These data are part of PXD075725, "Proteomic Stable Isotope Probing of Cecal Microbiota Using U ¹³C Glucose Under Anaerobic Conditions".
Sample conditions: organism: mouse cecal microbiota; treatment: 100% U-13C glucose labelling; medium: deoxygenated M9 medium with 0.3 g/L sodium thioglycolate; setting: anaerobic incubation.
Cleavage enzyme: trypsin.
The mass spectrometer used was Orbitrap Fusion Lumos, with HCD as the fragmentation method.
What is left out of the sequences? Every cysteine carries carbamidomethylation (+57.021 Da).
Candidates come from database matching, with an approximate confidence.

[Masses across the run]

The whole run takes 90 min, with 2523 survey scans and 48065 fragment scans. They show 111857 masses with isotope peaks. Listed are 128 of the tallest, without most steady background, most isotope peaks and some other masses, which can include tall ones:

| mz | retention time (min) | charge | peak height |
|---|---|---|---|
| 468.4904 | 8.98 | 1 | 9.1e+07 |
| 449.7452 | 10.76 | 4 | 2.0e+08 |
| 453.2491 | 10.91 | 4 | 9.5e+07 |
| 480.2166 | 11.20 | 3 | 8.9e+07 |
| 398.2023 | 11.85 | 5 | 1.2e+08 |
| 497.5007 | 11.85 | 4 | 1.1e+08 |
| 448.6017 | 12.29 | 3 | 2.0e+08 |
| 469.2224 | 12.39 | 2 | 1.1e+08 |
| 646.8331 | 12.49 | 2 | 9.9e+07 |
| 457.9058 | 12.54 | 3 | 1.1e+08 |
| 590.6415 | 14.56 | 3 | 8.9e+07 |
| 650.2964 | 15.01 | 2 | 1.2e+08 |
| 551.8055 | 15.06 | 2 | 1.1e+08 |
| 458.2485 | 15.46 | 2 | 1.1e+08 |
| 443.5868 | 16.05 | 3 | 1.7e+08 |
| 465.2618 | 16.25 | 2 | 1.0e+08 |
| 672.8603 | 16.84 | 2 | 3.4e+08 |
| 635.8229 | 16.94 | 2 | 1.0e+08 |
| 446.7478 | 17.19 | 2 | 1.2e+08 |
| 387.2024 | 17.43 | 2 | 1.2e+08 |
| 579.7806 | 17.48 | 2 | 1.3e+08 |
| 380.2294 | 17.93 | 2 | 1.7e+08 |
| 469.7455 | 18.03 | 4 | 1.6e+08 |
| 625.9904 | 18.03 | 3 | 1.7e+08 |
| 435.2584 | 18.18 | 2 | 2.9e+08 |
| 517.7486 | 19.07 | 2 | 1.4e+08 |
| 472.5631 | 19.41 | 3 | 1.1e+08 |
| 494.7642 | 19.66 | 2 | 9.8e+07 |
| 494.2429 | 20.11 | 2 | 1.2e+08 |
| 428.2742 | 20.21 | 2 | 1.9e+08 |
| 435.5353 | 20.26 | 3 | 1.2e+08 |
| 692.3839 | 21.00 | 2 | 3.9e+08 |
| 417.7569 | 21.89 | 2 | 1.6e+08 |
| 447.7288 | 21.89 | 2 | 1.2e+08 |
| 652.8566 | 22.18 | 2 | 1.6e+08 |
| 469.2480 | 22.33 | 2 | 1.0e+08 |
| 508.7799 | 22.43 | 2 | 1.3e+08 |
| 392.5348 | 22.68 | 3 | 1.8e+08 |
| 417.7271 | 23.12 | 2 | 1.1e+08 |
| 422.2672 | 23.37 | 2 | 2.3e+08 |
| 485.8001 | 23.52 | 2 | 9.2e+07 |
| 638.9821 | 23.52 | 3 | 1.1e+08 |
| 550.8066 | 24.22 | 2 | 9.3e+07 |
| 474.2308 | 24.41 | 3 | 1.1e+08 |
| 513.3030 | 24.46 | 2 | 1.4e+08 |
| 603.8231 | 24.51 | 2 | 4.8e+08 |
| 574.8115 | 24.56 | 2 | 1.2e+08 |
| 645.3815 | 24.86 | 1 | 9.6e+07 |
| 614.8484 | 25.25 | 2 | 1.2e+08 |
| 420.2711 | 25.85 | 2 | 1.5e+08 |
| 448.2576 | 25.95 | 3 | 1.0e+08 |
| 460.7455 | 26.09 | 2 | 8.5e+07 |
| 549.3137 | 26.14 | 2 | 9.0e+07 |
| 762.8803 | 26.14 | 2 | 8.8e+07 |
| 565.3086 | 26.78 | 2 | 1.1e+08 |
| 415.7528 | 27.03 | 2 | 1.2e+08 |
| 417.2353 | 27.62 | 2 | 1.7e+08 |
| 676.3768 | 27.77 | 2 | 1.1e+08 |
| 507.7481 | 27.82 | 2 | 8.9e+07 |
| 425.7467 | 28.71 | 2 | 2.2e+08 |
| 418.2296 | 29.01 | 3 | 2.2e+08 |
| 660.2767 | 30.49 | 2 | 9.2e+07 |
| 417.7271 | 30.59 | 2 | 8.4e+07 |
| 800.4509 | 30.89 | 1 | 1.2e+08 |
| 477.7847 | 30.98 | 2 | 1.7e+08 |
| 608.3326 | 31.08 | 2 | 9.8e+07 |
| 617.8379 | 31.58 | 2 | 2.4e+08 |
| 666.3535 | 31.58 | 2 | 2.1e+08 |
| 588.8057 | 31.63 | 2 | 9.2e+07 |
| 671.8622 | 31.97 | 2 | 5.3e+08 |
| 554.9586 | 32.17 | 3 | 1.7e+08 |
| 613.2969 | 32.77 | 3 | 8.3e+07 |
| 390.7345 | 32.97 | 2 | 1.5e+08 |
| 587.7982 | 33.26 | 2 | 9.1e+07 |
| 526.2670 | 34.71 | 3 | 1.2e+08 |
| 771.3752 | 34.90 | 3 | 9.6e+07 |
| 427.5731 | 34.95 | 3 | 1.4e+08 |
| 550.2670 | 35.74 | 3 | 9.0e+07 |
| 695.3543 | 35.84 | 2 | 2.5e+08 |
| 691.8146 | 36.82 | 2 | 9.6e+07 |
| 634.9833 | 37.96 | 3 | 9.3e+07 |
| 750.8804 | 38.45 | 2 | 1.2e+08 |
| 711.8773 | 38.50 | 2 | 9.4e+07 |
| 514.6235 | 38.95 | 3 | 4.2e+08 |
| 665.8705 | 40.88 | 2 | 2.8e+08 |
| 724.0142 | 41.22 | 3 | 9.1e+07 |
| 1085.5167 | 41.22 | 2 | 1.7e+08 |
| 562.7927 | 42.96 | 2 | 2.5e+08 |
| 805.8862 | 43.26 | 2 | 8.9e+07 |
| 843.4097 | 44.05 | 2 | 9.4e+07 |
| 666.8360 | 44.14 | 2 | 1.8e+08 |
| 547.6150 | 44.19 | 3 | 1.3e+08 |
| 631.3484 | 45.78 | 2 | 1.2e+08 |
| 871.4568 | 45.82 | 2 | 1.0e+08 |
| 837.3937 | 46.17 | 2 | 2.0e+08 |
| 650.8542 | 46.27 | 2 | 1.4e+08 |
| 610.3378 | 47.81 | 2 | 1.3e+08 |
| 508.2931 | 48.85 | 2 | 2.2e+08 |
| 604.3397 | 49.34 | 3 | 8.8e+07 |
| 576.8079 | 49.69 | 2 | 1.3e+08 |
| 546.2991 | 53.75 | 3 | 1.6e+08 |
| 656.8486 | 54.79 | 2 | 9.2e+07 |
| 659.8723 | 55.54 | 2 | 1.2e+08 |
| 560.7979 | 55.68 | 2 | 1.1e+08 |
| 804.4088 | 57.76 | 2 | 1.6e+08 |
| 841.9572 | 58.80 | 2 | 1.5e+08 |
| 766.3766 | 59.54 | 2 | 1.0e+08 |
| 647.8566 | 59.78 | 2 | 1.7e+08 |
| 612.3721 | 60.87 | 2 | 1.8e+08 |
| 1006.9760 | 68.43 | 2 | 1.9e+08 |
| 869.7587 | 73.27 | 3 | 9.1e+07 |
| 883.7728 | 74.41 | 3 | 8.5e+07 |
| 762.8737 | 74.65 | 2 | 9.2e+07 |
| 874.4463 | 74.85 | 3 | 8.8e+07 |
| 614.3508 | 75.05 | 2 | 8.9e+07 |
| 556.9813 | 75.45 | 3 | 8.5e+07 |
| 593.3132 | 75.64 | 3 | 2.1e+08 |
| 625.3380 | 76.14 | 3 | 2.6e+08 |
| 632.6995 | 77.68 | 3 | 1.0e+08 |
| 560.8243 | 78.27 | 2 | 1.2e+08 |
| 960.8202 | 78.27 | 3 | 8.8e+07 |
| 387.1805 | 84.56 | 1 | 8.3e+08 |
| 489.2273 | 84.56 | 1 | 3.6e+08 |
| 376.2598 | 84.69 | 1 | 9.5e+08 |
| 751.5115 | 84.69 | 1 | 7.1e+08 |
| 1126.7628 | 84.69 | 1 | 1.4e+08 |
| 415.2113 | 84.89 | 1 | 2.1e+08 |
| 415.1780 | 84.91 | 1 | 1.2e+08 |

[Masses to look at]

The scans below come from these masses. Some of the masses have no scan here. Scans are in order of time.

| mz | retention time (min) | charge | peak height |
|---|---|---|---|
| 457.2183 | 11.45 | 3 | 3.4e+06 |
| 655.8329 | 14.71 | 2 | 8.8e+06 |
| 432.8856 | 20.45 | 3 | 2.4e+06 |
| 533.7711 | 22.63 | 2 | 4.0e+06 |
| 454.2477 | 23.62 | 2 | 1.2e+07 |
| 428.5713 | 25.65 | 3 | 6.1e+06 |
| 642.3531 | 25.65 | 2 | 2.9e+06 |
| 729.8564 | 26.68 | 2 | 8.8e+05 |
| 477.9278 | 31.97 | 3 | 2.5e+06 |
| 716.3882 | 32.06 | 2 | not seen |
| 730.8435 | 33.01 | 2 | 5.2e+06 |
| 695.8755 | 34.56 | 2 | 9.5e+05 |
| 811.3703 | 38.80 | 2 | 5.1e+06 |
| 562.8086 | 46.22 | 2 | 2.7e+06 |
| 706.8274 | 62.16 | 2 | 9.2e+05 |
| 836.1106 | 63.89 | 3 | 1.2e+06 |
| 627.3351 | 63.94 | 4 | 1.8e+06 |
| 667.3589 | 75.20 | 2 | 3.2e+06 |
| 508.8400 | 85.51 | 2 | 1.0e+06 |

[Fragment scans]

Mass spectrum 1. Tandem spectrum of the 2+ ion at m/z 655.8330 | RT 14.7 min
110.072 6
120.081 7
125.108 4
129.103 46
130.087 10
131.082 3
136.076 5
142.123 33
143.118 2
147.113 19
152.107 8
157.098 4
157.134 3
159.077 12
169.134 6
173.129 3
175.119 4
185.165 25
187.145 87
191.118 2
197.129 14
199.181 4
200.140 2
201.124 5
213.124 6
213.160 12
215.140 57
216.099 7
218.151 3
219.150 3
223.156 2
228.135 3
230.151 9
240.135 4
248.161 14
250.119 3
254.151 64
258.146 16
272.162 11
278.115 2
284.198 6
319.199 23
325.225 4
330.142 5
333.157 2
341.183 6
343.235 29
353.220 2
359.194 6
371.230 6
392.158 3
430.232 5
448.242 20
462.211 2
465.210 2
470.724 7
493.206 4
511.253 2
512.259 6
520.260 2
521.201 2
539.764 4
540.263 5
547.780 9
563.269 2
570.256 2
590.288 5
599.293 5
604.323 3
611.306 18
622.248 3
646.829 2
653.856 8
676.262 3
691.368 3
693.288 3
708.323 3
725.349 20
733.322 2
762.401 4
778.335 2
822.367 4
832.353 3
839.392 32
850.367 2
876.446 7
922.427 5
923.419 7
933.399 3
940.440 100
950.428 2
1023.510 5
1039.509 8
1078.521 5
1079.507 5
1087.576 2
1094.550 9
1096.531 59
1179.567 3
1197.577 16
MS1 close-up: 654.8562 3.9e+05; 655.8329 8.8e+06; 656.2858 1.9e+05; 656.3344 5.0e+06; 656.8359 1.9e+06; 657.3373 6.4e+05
Candidate: ITGVTNNYEATK
Probability: 99%
Other contenders: n/a
Identified fragments:
129.103  y(1)-H2O
130.087  y(1)-NH3
131.082  internal TG-CO
136.076  immonium Y
147.113  y(1)
157.098  internal GV
159.077  internal TG
173.129  internal VT-CO
187.145  a(2)
197.129  b(2)-H2O
201.124  internal VT
215.140  b(2)
216.099  internal TN
230.151  y(2)-H2O
240.135  internal TGV-H2O
248.161  y(2)
250.119  internal NY-CO
254.151  b(3)-H2O
258.146  internal TGV
272.162  b(3)
278.115  internal NY
319.199  y(3)
330.142  internal TNN
343.235  a(4)
353.220  b(4)-H2O
359.194  internal TGVT
371.230  b(4)
392.158  internal NNY
430.232  y(4)-H2O
448.242  y(4)
462.211  y(8)-NH3²⁺
470.724  y(8)²⁺
493.206  internal TNNY
511.253  y(9)-H2O²⁺
520.260  y(9)²⁺
521.201  internal NNYE
539.764  y(10)-H2O²⁺
590.288  y(11)-H2O²⁺
599.293  y(11)²⁺
611.306  y(5)
646.829  parent-H2O²⁺
708.323  y(6)-NH3
725.349  y(6)
822.367  y(7)-NH3
839.392  y(7)
922.427  y(8)-H2O
923.419  y(8)-NH3
940.440  y(8)
1039.509  y(9)
1078.521  y(10)-H2O
1079.507  y(10)-NH3
1096.531  y(10)
1179.567  y(11)-H2O
1197.577  y(11)

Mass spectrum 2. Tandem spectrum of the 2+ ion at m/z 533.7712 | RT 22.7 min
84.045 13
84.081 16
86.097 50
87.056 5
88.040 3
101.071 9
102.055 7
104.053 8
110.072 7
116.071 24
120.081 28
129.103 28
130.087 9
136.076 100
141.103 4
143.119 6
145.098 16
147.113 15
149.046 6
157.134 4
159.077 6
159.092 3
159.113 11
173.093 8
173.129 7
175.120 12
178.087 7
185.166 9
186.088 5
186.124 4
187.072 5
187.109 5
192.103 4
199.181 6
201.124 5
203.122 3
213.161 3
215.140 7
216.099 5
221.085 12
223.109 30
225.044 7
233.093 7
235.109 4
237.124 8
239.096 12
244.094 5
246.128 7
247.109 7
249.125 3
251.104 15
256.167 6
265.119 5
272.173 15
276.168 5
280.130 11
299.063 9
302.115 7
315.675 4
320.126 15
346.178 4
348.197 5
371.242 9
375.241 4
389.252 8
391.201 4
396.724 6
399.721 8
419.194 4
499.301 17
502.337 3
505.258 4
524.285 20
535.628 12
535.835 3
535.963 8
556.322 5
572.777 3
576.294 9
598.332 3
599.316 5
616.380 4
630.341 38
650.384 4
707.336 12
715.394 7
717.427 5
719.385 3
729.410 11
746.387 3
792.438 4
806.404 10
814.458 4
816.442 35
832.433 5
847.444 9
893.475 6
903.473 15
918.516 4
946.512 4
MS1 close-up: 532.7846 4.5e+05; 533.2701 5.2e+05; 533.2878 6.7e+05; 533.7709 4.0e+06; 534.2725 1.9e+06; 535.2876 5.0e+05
Candidate: YSSVMQVPR
Probability: 99%
Other contenders: n/a
Identified fragments:
84.045  immonium Q-NH3
101.071  immonium Q
104.053  immonium M
136.076  immonium Y
175.120  y(1)
223.109  a(2)
233.093  b(2)-H2O
251.104  b(2)
272.173  y(2)
315.675  y(5)²⁺
320.126  b(3)-H2O
371.242  y(3)
399.721  y(7)-H2O²⁺
419.194  b(4)-H2O
499.301  y(4)
630.341  y(5)
729.410  y(6)
816.442  y(7)
903.473  y(8)

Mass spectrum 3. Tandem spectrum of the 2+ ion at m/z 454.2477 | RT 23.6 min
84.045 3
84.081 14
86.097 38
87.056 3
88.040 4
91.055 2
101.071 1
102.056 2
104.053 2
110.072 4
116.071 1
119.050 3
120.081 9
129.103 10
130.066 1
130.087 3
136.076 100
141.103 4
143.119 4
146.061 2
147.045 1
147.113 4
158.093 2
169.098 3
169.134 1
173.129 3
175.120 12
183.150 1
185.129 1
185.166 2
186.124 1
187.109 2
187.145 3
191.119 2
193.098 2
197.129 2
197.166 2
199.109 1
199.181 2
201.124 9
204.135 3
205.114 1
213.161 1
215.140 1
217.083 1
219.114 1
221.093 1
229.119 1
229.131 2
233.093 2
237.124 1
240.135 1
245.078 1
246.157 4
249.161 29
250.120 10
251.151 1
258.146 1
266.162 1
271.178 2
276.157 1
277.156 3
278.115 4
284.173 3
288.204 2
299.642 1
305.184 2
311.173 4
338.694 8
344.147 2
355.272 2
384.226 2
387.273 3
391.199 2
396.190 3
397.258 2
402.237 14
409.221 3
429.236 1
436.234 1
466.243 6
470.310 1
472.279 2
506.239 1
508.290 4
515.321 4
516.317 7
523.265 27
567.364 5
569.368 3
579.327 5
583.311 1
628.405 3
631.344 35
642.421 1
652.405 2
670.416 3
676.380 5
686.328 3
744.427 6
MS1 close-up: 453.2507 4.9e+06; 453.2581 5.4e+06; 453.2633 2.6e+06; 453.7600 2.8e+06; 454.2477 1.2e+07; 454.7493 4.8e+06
Candidate: YIDEVIR
Probability: 98%
Other contenders: n/a
Identified fragments:
84.045  immonium E-H2O
86.097  immonium L/I
88.040  immonium D
102.056  immonium E
136.076  immonium Y
158.093  y(1)-NH3
175.120  y(1)
185.166  internal VI-CO
201.124  internal ID-CO
213.161  internal VI
217.083  internal DE-CO
229.119  internal ID
245.078  internal DE
249.161  a(2)
271.178  y(2)-NH3
277.156  b(2)
288.204  y(2)
344.147  internal DEV
387.273  y(3)
516.317  y(4)
631.344  y(5)
744.427  y(6)
Looks chimeric with: NYLIPTGK (2+, m/z 453.26): y(1) 147.113, y(2) 204.135, b(2) 278.115, y(3) 305.184, b(3) 391.199, y(4) 402.237, y(5) 515.321, y(6) 628.405

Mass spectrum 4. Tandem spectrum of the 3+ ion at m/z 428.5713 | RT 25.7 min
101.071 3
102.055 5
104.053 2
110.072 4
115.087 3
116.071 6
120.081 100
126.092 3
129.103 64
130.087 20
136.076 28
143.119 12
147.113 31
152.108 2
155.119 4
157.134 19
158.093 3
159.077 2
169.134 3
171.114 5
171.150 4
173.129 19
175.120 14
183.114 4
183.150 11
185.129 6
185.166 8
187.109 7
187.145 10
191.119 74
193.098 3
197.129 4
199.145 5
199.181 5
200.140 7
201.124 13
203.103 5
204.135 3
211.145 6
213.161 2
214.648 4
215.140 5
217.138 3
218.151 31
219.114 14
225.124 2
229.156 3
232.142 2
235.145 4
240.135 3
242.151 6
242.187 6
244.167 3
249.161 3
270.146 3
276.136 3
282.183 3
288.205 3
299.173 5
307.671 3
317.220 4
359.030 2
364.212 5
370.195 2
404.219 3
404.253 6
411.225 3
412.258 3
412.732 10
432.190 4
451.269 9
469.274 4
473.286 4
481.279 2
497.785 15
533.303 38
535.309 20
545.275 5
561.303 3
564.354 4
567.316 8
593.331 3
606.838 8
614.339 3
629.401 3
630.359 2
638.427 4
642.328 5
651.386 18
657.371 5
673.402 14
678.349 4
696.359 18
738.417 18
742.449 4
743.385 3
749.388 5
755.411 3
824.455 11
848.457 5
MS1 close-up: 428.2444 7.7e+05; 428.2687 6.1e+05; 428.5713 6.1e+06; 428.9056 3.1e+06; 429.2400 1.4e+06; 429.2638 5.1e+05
Candidate: AFAGLKEYSVAK
Probability: 99%
Other contenders: n/a
Identified fragments:
102.055  immonium E
120.081  immonium F
129.103  y(1)-H2O
130.087  y(1)-NH3
136.076  immonium Y
143.119  internal GL-CO
147.113  y(1)
171.114  internal GL
187.109  internal SV
191.119  a(2)
200.140  y(2)-H2O
201.124  y(2)-NH3
218.151  y(2)
219.114  b(2)
242.151  internal AGL
242.187  internal LK
276.136  internal FAG
317.220  y(3)
404.219  y(7)-NH3²⁺
404.253  y(4)
412.732  y(7)²⁺
469.274  y(8)²⁺
497.785  y(9)²⁺
533.303  y(10)²⁺
567.316  y(5)
606.838  y(11)²⁺
678.349  y(6)-H2O
696.359  y(6)
824.455  y(7)

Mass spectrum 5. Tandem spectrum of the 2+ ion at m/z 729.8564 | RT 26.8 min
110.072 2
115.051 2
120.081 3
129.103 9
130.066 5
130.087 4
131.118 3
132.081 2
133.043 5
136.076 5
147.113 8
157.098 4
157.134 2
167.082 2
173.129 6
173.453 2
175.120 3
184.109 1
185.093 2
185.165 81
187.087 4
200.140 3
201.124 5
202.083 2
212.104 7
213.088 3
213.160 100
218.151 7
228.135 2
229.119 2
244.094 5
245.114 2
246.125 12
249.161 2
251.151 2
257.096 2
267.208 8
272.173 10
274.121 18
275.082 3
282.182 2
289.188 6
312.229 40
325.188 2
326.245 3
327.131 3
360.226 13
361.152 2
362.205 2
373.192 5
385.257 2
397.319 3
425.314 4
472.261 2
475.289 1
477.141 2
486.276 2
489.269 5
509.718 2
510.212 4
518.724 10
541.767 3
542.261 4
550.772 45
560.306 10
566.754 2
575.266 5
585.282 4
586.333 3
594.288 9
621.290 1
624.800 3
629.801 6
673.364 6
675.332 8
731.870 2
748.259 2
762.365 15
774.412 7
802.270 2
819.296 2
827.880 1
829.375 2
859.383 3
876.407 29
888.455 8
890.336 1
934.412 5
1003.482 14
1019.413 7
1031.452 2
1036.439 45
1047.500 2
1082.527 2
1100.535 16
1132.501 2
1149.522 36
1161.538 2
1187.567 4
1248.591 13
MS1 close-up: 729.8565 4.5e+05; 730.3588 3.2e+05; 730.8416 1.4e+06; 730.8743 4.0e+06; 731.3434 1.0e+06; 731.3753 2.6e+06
Candidate: LSPNIDDNDLNTK
Probability: 90%
Other contenders: n/a
Identified fragments:
129.103  y(1)-H2O
130.087  y(1)-NH3
147.113  y(1)
173.129  a(2)
201.124  b(2)
362.205  y(3)
475.289  y(4)
621.290  y(11)-NH3²⁺
629.801  y(11)²⁺
934.412  y(8)
1047.500  y(9)
1161.538  y(10)

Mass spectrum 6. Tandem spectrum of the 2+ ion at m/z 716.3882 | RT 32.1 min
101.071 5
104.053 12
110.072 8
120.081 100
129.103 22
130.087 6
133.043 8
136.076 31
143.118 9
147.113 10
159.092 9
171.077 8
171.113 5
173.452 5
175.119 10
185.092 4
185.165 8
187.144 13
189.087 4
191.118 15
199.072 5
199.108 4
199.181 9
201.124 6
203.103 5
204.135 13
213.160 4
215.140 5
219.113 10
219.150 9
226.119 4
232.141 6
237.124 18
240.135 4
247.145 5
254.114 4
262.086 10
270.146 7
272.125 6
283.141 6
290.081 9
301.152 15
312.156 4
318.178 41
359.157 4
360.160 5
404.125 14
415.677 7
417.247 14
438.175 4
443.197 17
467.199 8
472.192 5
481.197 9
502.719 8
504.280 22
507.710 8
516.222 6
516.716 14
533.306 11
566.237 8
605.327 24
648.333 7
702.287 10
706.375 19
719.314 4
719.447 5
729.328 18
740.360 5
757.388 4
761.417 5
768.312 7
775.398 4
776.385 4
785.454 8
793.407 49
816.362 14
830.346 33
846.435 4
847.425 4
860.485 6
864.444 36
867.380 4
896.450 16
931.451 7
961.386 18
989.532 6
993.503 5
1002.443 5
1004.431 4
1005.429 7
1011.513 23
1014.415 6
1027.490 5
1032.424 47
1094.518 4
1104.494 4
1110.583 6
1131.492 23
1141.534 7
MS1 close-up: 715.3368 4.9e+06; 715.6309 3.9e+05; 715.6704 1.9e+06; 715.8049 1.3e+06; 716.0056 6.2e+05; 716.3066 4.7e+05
Candidate: ESLLEVKEESIR
Probability: 85%
Other contenders: LSDTLDIGTVVNGK (10%)
More than one sequence is compatible with the scan.
Identified fragments, assuming the first:
175.119  y(1)
189.087  a(2)
199.072  b(2)-H2O
312.156  b(3)-H2O
504.280  y(4)
761.417  y(6)
860.485  y(7)
989.532  y(8)
Looks chimeric with: CENMTFDTGISR (2+, m/z 715.80): b(2) 290.081, b(3) 404.125, y(5) 533.306, y(6) 648.333, y(8) 896.450, y(9) 1027.490, y(10) 1141.534

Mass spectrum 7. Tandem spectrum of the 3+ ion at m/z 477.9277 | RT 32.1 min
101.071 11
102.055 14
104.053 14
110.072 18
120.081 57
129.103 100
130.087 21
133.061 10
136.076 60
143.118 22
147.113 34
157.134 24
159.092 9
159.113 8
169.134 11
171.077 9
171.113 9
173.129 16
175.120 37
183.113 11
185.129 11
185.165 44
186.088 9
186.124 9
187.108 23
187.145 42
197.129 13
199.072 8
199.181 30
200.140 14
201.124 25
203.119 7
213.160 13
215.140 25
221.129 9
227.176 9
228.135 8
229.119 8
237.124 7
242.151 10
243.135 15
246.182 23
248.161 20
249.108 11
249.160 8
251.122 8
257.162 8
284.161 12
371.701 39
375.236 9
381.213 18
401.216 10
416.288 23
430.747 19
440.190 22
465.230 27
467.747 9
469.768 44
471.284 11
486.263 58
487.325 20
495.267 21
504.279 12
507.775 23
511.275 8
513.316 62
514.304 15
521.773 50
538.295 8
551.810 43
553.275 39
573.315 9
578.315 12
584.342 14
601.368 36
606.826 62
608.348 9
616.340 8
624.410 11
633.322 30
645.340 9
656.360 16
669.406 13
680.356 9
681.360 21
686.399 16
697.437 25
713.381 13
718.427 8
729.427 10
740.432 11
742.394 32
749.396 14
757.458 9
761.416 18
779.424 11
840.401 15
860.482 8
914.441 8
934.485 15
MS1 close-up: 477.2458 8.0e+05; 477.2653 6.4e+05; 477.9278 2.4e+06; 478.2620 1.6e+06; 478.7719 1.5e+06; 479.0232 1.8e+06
Same neutral mass as scan 6, at another charge and at about the same time. The peaks in common include that scan's y(1), y(4), y(6) and y(7).
Candidate: ESLLEVKEESIR
Probability: 99%
Other contenders: n/a
Identified fragments:
102.055  a(1)
175.120  y(1)
199.072  b(2)-H2O
375.236  y(3)
381.213  y(6)²⁺
430.747  y(7)²⁺
495.267  y(8)²⁺
504.279  y(4)
551.810  y(9)²⁺
608.348  y(10)²⁺
633.322  y(5)
761.416  y(6)
860.482  y(7)
Looks chimeric with: KPGMTREELIGVNAGIVK (4+, m/z 478.77): y(1) 147.113, y(2) 246.182, y(4) 416.288, y(5) 487.325, y(6) 601.368, y(8) 757.458

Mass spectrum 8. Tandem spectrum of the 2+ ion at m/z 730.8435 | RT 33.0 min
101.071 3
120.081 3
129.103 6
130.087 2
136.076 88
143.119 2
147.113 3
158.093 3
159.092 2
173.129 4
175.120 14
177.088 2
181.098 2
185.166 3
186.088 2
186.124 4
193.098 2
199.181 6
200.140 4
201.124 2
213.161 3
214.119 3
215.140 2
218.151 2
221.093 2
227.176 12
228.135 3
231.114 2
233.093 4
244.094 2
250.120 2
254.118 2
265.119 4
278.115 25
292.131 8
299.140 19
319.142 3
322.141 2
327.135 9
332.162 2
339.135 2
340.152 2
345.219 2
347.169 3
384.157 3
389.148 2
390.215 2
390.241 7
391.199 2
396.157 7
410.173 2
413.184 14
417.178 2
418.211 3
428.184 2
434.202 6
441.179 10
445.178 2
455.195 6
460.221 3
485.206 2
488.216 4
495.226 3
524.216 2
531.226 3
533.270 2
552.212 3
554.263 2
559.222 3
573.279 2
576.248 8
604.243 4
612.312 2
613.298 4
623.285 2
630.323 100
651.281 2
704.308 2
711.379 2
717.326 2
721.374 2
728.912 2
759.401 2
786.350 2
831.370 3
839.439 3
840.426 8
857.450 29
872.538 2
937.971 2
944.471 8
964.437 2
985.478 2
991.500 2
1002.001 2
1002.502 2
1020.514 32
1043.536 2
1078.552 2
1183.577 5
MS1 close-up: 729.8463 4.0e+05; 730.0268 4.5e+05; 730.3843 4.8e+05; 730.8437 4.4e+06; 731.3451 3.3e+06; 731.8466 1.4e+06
Candidate: GGYYYQVPVSGDR
Probability: 99%
Other contenders: n/a
Identified fragments:
101.071  immonium Q
136.076  immonium Y
158.093  y(1)-NH3
175.120  y(1)
193.098  internal GY-CO
200.140  internal QV-CO
221.093  internal GY
228.135  internal QV
250.120  a(3)
278.115  b(3)
292.131  internal YQ
299.140  internal YY-CO
327.135  internal YY
347.169  y(3)
384.157  internal GYY
391.199  internal YQV
413.184  a(4)
417.178  y(4)-NH3
434.202  y(4)
441.179  b(4)
455.195  internal YYQ
533.270  y(5)
554.263  internal YYQV
576.248  a(5)
604.243  b(5)
612.312  y(6)-H2O
613.298  y(6)-NH3
630.323  y(6)
711.379  y(7)-H2O
831.370  b(7)
839.439  y(8)-H2O
840.426  y(8)-NH3
857.450  y(8)
1002.502  y(9)-H2O
1020.514  y(9)
1183.577  y(10)

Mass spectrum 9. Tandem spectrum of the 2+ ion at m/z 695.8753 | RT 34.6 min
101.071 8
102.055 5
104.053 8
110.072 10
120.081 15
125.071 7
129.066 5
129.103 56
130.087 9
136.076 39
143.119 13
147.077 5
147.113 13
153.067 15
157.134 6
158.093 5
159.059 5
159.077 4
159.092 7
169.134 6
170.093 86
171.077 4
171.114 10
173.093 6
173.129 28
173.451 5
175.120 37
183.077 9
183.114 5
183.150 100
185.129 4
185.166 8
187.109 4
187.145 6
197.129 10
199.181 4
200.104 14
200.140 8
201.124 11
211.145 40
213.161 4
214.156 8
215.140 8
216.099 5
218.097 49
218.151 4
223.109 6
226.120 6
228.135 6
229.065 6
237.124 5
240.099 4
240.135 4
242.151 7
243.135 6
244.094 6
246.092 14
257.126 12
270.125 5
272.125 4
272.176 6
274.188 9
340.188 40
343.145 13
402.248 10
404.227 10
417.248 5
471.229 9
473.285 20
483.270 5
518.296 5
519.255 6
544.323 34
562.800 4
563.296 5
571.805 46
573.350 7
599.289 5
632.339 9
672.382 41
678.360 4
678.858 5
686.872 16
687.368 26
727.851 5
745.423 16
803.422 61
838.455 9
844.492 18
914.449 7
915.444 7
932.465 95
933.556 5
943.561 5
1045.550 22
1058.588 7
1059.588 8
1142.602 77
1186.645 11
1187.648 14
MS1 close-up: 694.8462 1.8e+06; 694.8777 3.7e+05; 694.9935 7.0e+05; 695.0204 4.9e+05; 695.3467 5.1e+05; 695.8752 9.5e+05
Candidate: none found
Several fragments fit a peptide of similar m/z: NMPIEMQAAQVR (2+, m/z 694.34): y(1) 175.120, b(2) 246.092, y(2) 274.188, b(3) 343.145, y(3) 402.248, y(4) 473.285, y(5) 544.323, y(6) 672.382, y(7) 803.422, y(8) 932.465, y(9) 1045.550, y(10) 1142.602

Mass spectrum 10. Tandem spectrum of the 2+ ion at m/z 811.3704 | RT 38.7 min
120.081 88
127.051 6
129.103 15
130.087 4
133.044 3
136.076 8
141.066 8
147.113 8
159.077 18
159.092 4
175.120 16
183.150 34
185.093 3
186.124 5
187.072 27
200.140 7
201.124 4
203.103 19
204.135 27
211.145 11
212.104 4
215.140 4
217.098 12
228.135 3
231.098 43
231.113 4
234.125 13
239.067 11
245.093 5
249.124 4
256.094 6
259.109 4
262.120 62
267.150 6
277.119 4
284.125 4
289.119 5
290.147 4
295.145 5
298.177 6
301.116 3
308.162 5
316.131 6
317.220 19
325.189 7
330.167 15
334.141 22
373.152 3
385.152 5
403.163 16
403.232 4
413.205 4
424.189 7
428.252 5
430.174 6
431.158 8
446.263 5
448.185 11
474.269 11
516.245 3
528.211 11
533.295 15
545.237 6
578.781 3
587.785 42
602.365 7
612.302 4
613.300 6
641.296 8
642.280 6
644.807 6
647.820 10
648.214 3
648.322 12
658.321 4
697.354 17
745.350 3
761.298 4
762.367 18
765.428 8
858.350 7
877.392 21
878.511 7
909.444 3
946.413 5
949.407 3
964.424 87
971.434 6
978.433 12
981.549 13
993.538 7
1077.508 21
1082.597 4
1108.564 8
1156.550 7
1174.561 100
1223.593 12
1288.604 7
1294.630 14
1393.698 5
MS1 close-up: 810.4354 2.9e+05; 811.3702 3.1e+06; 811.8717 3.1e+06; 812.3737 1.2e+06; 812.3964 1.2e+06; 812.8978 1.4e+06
Candidate: GEFNPISDNDSELGK
Probability: 99%
Other contenders: n/a
Identified fragments:
120.081  immonium F
129.103  y(1)-H2O
130.087  y(1)-NH3
147.113  y(1)
159.077  a(2)
183.150  internal PI-CO
186.124  y(2)-H2O
187.072  b(2)
201.124  internal IS
204.135  y(2)
211.145  internal PI
212.104  internal NP
234.125  internal FN-CO
249.124  internal EF-CO
259.109  internal EF-H2O
262.120  internal FN
277.119  internal EF
298.177  internal PIS
316.131  b(3)-H2O
317.220  y(3)
325.189  internal NPI
330.167  internal SEL
334.141  b(3)
413.205  internal PISD
428.252  y(4)-H2O
430.174  b(4)-H2O
431.158  b(4)-NH3
446.263  y(4)
448.185  b(4)
528.211  b(5)-NH3
533.295  y(5)
545.237  b(5)
578.781  y(11)-H2O²⁺
587.785  y(11)²⁺
641.296  b(6)-NH3
644.807  y(12)²⁺
648.322  y(6)
658.321  b(6)
745.350  b(7)
762.367  y(7)
877.392  y(8)
946.413  y(9)-H2O
964.424  y(9)
1077.508  y(10)
1156.550  y(11)-H2O
1174.561  y(11)
1288.604  y(12)

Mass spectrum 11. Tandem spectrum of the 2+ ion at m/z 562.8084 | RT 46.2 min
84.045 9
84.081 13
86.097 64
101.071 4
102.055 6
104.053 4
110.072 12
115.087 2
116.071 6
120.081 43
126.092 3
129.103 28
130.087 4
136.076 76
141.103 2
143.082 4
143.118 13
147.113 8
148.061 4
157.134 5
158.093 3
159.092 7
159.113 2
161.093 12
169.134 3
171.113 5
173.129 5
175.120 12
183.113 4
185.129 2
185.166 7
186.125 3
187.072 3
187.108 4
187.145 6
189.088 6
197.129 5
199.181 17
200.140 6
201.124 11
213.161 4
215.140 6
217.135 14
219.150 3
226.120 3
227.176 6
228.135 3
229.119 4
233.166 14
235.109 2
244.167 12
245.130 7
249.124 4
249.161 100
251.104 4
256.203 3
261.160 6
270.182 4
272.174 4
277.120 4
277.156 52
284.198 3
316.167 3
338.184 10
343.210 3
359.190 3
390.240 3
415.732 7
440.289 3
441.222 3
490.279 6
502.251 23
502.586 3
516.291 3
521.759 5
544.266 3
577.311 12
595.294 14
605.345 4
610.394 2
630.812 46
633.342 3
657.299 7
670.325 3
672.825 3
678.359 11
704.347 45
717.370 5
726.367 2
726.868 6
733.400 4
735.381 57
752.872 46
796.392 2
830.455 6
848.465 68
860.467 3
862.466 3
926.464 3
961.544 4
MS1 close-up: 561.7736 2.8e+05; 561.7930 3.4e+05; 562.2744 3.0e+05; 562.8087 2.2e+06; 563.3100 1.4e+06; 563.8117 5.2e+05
Candidate: YLLGTSFARP
Probability: 99%
Other contenders: n/a
Identified fragments:
86.097  immonium L/I
116.071  y(1)
120.081  immonium F
136.076  immonium Y
143.118  internal LG-CO
161.093  internal TS-CO
171.113  internal LG
189.088  internal TS
199.181  internal LL-CO
227.176  internal LL
235.109  internal SF
249.161  a(2)
272.174  y(2)
277.156  b(2)
284.198  internal LLG
343.210  y(3)
359.190  y(7)-H2O²⁺
390.240  b(3)
415.732  y(8)-H2O²⁺
490.279  y(4)
577.311  y(5)
678.359  y(6)
717.370  y(7)-H2O
735.381  y(7)
830.455  y(8)-H2O
848.465  y(8)
961.544  y(9)

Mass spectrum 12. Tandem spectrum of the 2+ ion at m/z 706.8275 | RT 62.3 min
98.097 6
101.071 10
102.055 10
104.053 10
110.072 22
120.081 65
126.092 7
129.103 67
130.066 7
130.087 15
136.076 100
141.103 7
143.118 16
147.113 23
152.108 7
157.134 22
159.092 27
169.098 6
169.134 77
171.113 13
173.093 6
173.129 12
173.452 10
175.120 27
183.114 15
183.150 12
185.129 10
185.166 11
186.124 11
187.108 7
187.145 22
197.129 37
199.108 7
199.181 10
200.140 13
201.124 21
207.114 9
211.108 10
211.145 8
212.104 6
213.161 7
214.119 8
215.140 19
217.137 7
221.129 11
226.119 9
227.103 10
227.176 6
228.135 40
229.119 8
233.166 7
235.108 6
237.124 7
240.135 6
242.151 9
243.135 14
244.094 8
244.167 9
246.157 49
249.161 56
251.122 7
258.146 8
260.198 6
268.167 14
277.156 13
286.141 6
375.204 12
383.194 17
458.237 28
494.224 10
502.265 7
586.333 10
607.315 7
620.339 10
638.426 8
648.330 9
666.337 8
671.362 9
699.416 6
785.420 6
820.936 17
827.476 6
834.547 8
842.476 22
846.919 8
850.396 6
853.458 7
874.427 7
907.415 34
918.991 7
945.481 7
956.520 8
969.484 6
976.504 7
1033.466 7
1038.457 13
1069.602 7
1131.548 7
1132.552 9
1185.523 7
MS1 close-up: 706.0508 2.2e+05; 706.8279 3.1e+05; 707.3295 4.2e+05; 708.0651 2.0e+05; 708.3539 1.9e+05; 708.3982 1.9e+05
Candidate: LNFMGNEIGMMR
Probability: 99%
Other contenders: n/a
Identified fragments:
102.055  immonium E
104.053  immonium M
120.081  immonium F
175.120  y(1)
200.140  a(2)
211.108  b(2)-NH3
228.135  b(2)
375.204  b(3)
494.224  y(4)
607.315  y(5)
850.396  y(7)
907.415  y(8)
1038.457  y(9)
1185.523  y(10)

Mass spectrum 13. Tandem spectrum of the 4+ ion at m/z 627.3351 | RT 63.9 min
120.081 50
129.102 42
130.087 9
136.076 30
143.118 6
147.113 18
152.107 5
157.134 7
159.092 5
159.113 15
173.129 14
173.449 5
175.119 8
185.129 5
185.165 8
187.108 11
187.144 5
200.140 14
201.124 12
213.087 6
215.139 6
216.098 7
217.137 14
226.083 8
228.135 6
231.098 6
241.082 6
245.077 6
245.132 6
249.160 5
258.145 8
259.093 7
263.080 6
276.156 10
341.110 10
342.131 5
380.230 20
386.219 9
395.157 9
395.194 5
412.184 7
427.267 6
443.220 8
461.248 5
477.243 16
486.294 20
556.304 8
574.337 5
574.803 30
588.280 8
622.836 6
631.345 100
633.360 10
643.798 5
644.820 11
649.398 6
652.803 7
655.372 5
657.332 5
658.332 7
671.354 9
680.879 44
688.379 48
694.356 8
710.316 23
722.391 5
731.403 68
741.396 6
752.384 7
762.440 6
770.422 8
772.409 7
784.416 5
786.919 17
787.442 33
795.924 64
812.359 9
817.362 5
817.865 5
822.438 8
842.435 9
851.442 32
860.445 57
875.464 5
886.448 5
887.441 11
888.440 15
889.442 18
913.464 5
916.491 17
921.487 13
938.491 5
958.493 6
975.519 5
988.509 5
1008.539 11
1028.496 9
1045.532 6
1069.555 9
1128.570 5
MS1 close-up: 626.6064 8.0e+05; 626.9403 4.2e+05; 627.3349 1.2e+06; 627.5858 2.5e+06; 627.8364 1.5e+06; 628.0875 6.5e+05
Candidate: AKLNFGGVEETVITREEFPLEK
Probability: 99%
Other contenders: n/a
Identified fragments:
120.081  immonium F
129.102  y(1)-H2O
130.087  y(1)-NH3
147.113  y(1)
173.129  internal TV-CO
187.144  internal IT-CO
200.140  b(2)
201.124  internal TV
213.087  internal ET-H2O
215.139  internal IT
228.135  internal LN
231.098  internal ET
241.082  internal EE-H2O
258.145  y(2)-H2O
259.093  internal EE
276.156  y(2)
427.267  b(4)
486.294  y(4)
574.337  b(5)
574.803  y(9)²⁺
622.836  parent-H2O⁴⁺
633.360  y(5)
671.354  b(7)-NH3
680.879  y(11)²⁺
688.379  b(7)
722.391  y(12)-H2O²⁺
731.403  y(12)²⁺
770.422  b(8)-NH3
786.919  y(13)-H2O²⁺
787.442  b(8)
795.924  y(13)²⁺
851.442  y(14)-H2O²⁺
860.445  y(14)²⁺
916.491  b(9)
938.491  y(16)²⁺
958.493  y(17)-NH3²⁺
1045.532  b(10)
1128.570  b(11)-H2O

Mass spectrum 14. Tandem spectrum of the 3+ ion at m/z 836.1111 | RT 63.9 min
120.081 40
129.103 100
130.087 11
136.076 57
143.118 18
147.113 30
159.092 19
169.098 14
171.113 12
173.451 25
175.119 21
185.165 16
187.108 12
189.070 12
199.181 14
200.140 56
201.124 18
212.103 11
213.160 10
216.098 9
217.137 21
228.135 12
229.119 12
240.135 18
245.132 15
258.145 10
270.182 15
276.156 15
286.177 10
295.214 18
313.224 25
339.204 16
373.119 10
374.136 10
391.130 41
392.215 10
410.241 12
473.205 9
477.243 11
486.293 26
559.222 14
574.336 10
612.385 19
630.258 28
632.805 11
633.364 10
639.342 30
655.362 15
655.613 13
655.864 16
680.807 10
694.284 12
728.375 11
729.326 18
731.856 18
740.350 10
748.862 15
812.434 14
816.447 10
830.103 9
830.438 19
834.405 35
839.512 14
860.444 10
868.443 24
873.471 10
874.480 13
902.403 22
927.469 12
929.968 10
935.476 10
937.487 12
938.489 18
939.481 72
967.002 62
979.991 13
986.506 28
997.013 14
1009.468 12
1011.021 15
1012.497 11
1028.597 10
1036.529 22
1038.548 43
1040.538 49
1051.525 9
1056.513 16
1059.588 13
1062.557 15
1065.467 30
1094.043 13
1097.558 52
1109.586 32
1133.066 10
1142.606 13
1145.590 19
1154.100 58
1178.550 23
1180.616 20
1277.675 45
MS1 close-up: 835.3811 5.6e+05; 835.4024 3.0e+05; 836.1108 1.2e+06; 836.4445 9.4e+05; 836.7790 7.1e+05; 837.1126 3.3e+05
The same neutral mass as scan 13, in a different charge state and at about the same time. The peaks in common include scan 13's b(2), b(5), y(1), y(2), y(4), y(5), y(14)²⁺ and y(16)²⁺.
Candidate: AKLNFGGVEETVITREEFPLEK
Probability: 90%
Other contenders: n/a
Identified fragments:
120.081  immonium F
129.103  y(1)-H2O
130.087  y(1)-NH3
147.113  y(1)
200.140  b(2)
258.145  y(2)-H2O
276.156  y(2)
295.214  b(3)-H2O
313.224  b(3)
410.241  b(4)-NH3
486.293  y(4)
574.336  b(5)
633.364  y(5)
812.434  y(21)³⁺
830.103  parent-H2O³⁺
830.438  parent-NH3³⁺
860.444  y(14)²⁺
937.487  b(17)²⁺
938.489  y(16)²⁺
967.002  y(17)²⁺
1011.021  b(18)²⁺
1040.538  y(18)²⁺
1097.558  y(19)²⁺
1145.590  y(20)-NH3²⁺
1154.100  y(20)²⁺
1180.616  b(21)²⁺

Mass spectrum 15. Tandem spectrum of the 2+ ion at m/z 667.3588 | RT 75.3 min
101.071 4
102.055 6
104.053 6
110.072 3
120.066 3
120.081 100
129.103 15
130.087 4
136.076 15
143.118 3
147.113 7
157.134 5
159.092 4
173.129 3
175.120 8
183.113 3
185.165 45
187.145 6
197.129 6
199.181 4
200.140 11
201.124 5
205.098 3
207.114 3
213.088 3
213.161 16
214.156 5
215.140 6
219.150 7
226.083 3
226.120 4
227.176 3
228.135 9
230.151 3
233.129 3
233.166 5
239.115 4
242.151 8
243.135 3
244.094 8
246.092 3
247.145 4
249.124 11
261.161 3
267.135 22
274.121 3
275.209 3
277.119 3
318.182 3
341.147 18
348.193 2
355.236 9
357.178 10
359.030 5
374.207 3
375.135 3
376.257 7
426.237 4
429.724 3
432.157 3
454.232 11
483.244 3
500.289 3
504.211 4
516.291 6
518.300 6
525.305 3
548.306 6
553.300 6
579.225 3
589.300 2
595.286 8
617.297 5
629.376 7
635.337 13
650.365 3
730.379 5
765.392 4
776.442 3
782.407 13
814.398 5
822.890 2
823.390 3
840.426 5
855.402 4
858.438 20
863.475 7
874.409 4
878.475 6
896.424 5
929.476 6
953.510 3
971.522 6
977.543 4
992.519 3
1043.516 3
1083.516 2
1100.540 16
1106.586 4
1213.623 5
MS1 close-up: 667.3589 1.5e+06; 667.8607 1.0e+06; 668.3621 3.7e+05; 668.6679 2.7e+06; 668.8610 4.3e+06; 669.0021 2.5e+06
Candidate: NLEVLDLFTNR
Probability: 75%
Other contenders: n/a
Identified fragments:
102.055  immonium E
120.081  immonium F
175.120  y(1)
200.140  a(2)
228.135  b(2)
357.178  b(3)
650.365  y(5)
765.392  y(6)
878.475  y(7)
977.543  y(8)
1106.586  y(9)

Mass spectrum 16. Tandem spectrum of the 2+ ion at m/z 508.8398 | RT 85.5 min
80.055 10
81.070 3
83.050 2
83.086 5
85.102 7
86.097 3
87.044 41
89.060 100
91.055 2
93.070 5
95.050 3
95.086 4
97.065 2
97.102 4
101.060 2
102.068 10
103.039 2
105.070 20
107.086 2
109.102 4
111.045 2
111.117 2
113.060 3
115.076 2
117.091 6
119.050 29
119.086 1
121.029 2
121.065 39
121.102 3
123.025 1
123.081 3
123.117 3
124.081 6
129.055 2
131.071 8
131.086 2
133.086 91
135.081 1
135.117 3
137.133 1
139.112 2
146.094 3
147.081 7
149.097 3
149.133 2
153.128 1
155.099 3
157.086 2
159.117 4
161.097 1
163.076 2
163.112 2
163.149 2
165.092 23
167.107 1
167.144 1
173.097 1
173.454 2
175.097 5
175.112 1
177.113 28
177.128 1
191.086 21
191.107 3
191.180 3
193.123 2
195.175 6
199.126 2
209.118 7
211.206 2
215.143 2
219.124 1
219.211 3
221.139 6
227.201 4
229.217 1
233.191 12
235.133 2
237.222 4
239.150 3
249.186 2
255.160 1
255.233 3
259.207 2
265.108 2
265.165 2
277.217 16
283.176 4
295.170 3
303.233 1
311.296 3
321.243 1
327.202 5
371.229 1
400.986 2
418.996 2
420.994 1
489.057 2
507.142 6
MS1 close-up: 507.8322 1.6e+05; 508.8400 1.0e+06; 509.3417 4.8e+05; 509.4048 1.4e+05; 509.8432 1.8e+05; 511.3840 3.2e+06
Candidate: none found

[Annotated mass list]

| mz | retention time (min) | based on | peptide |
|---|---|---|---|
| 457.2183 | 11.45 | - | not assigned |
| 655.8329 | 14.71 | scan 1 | ITGVTNNYEATK |
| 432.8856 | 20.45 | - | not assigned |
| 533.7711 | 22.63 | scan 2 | YSSVMQVPR |
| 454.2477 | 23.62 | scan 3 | YIDEVIR |
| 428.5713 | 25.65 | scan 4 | AFAGLKEYSVAK |
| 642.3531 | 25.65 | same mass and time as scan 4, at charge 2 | AFAGLKEYSVAK |
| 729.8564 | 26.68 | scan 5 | LSPNIDDNDLNTK |
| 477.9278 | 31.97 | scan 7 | ESLLEVKEESIR |
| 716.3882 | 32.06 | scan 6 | ESLLEVKEESIR |
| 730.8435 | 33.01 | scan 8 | GGYYYQVPVSGDR |
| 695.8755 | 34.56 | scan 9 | not assigned |
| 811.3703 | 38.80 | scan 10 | GEFNPISDNDSELGK |
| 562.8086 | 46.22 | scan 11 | YLLGTSFARP |
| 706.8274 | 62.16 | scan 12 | LNFMGNEIGMMR |
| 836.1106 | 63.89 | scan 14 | AKLNFGGVEETVITREEFPLEK |
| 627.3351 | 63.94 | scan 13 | AKLNFGGVEETVITREEFPLEK |
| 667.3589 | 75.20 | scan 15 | NLEVLDLFTNR (uncertain) |
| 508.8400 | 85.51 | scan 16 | not assigned |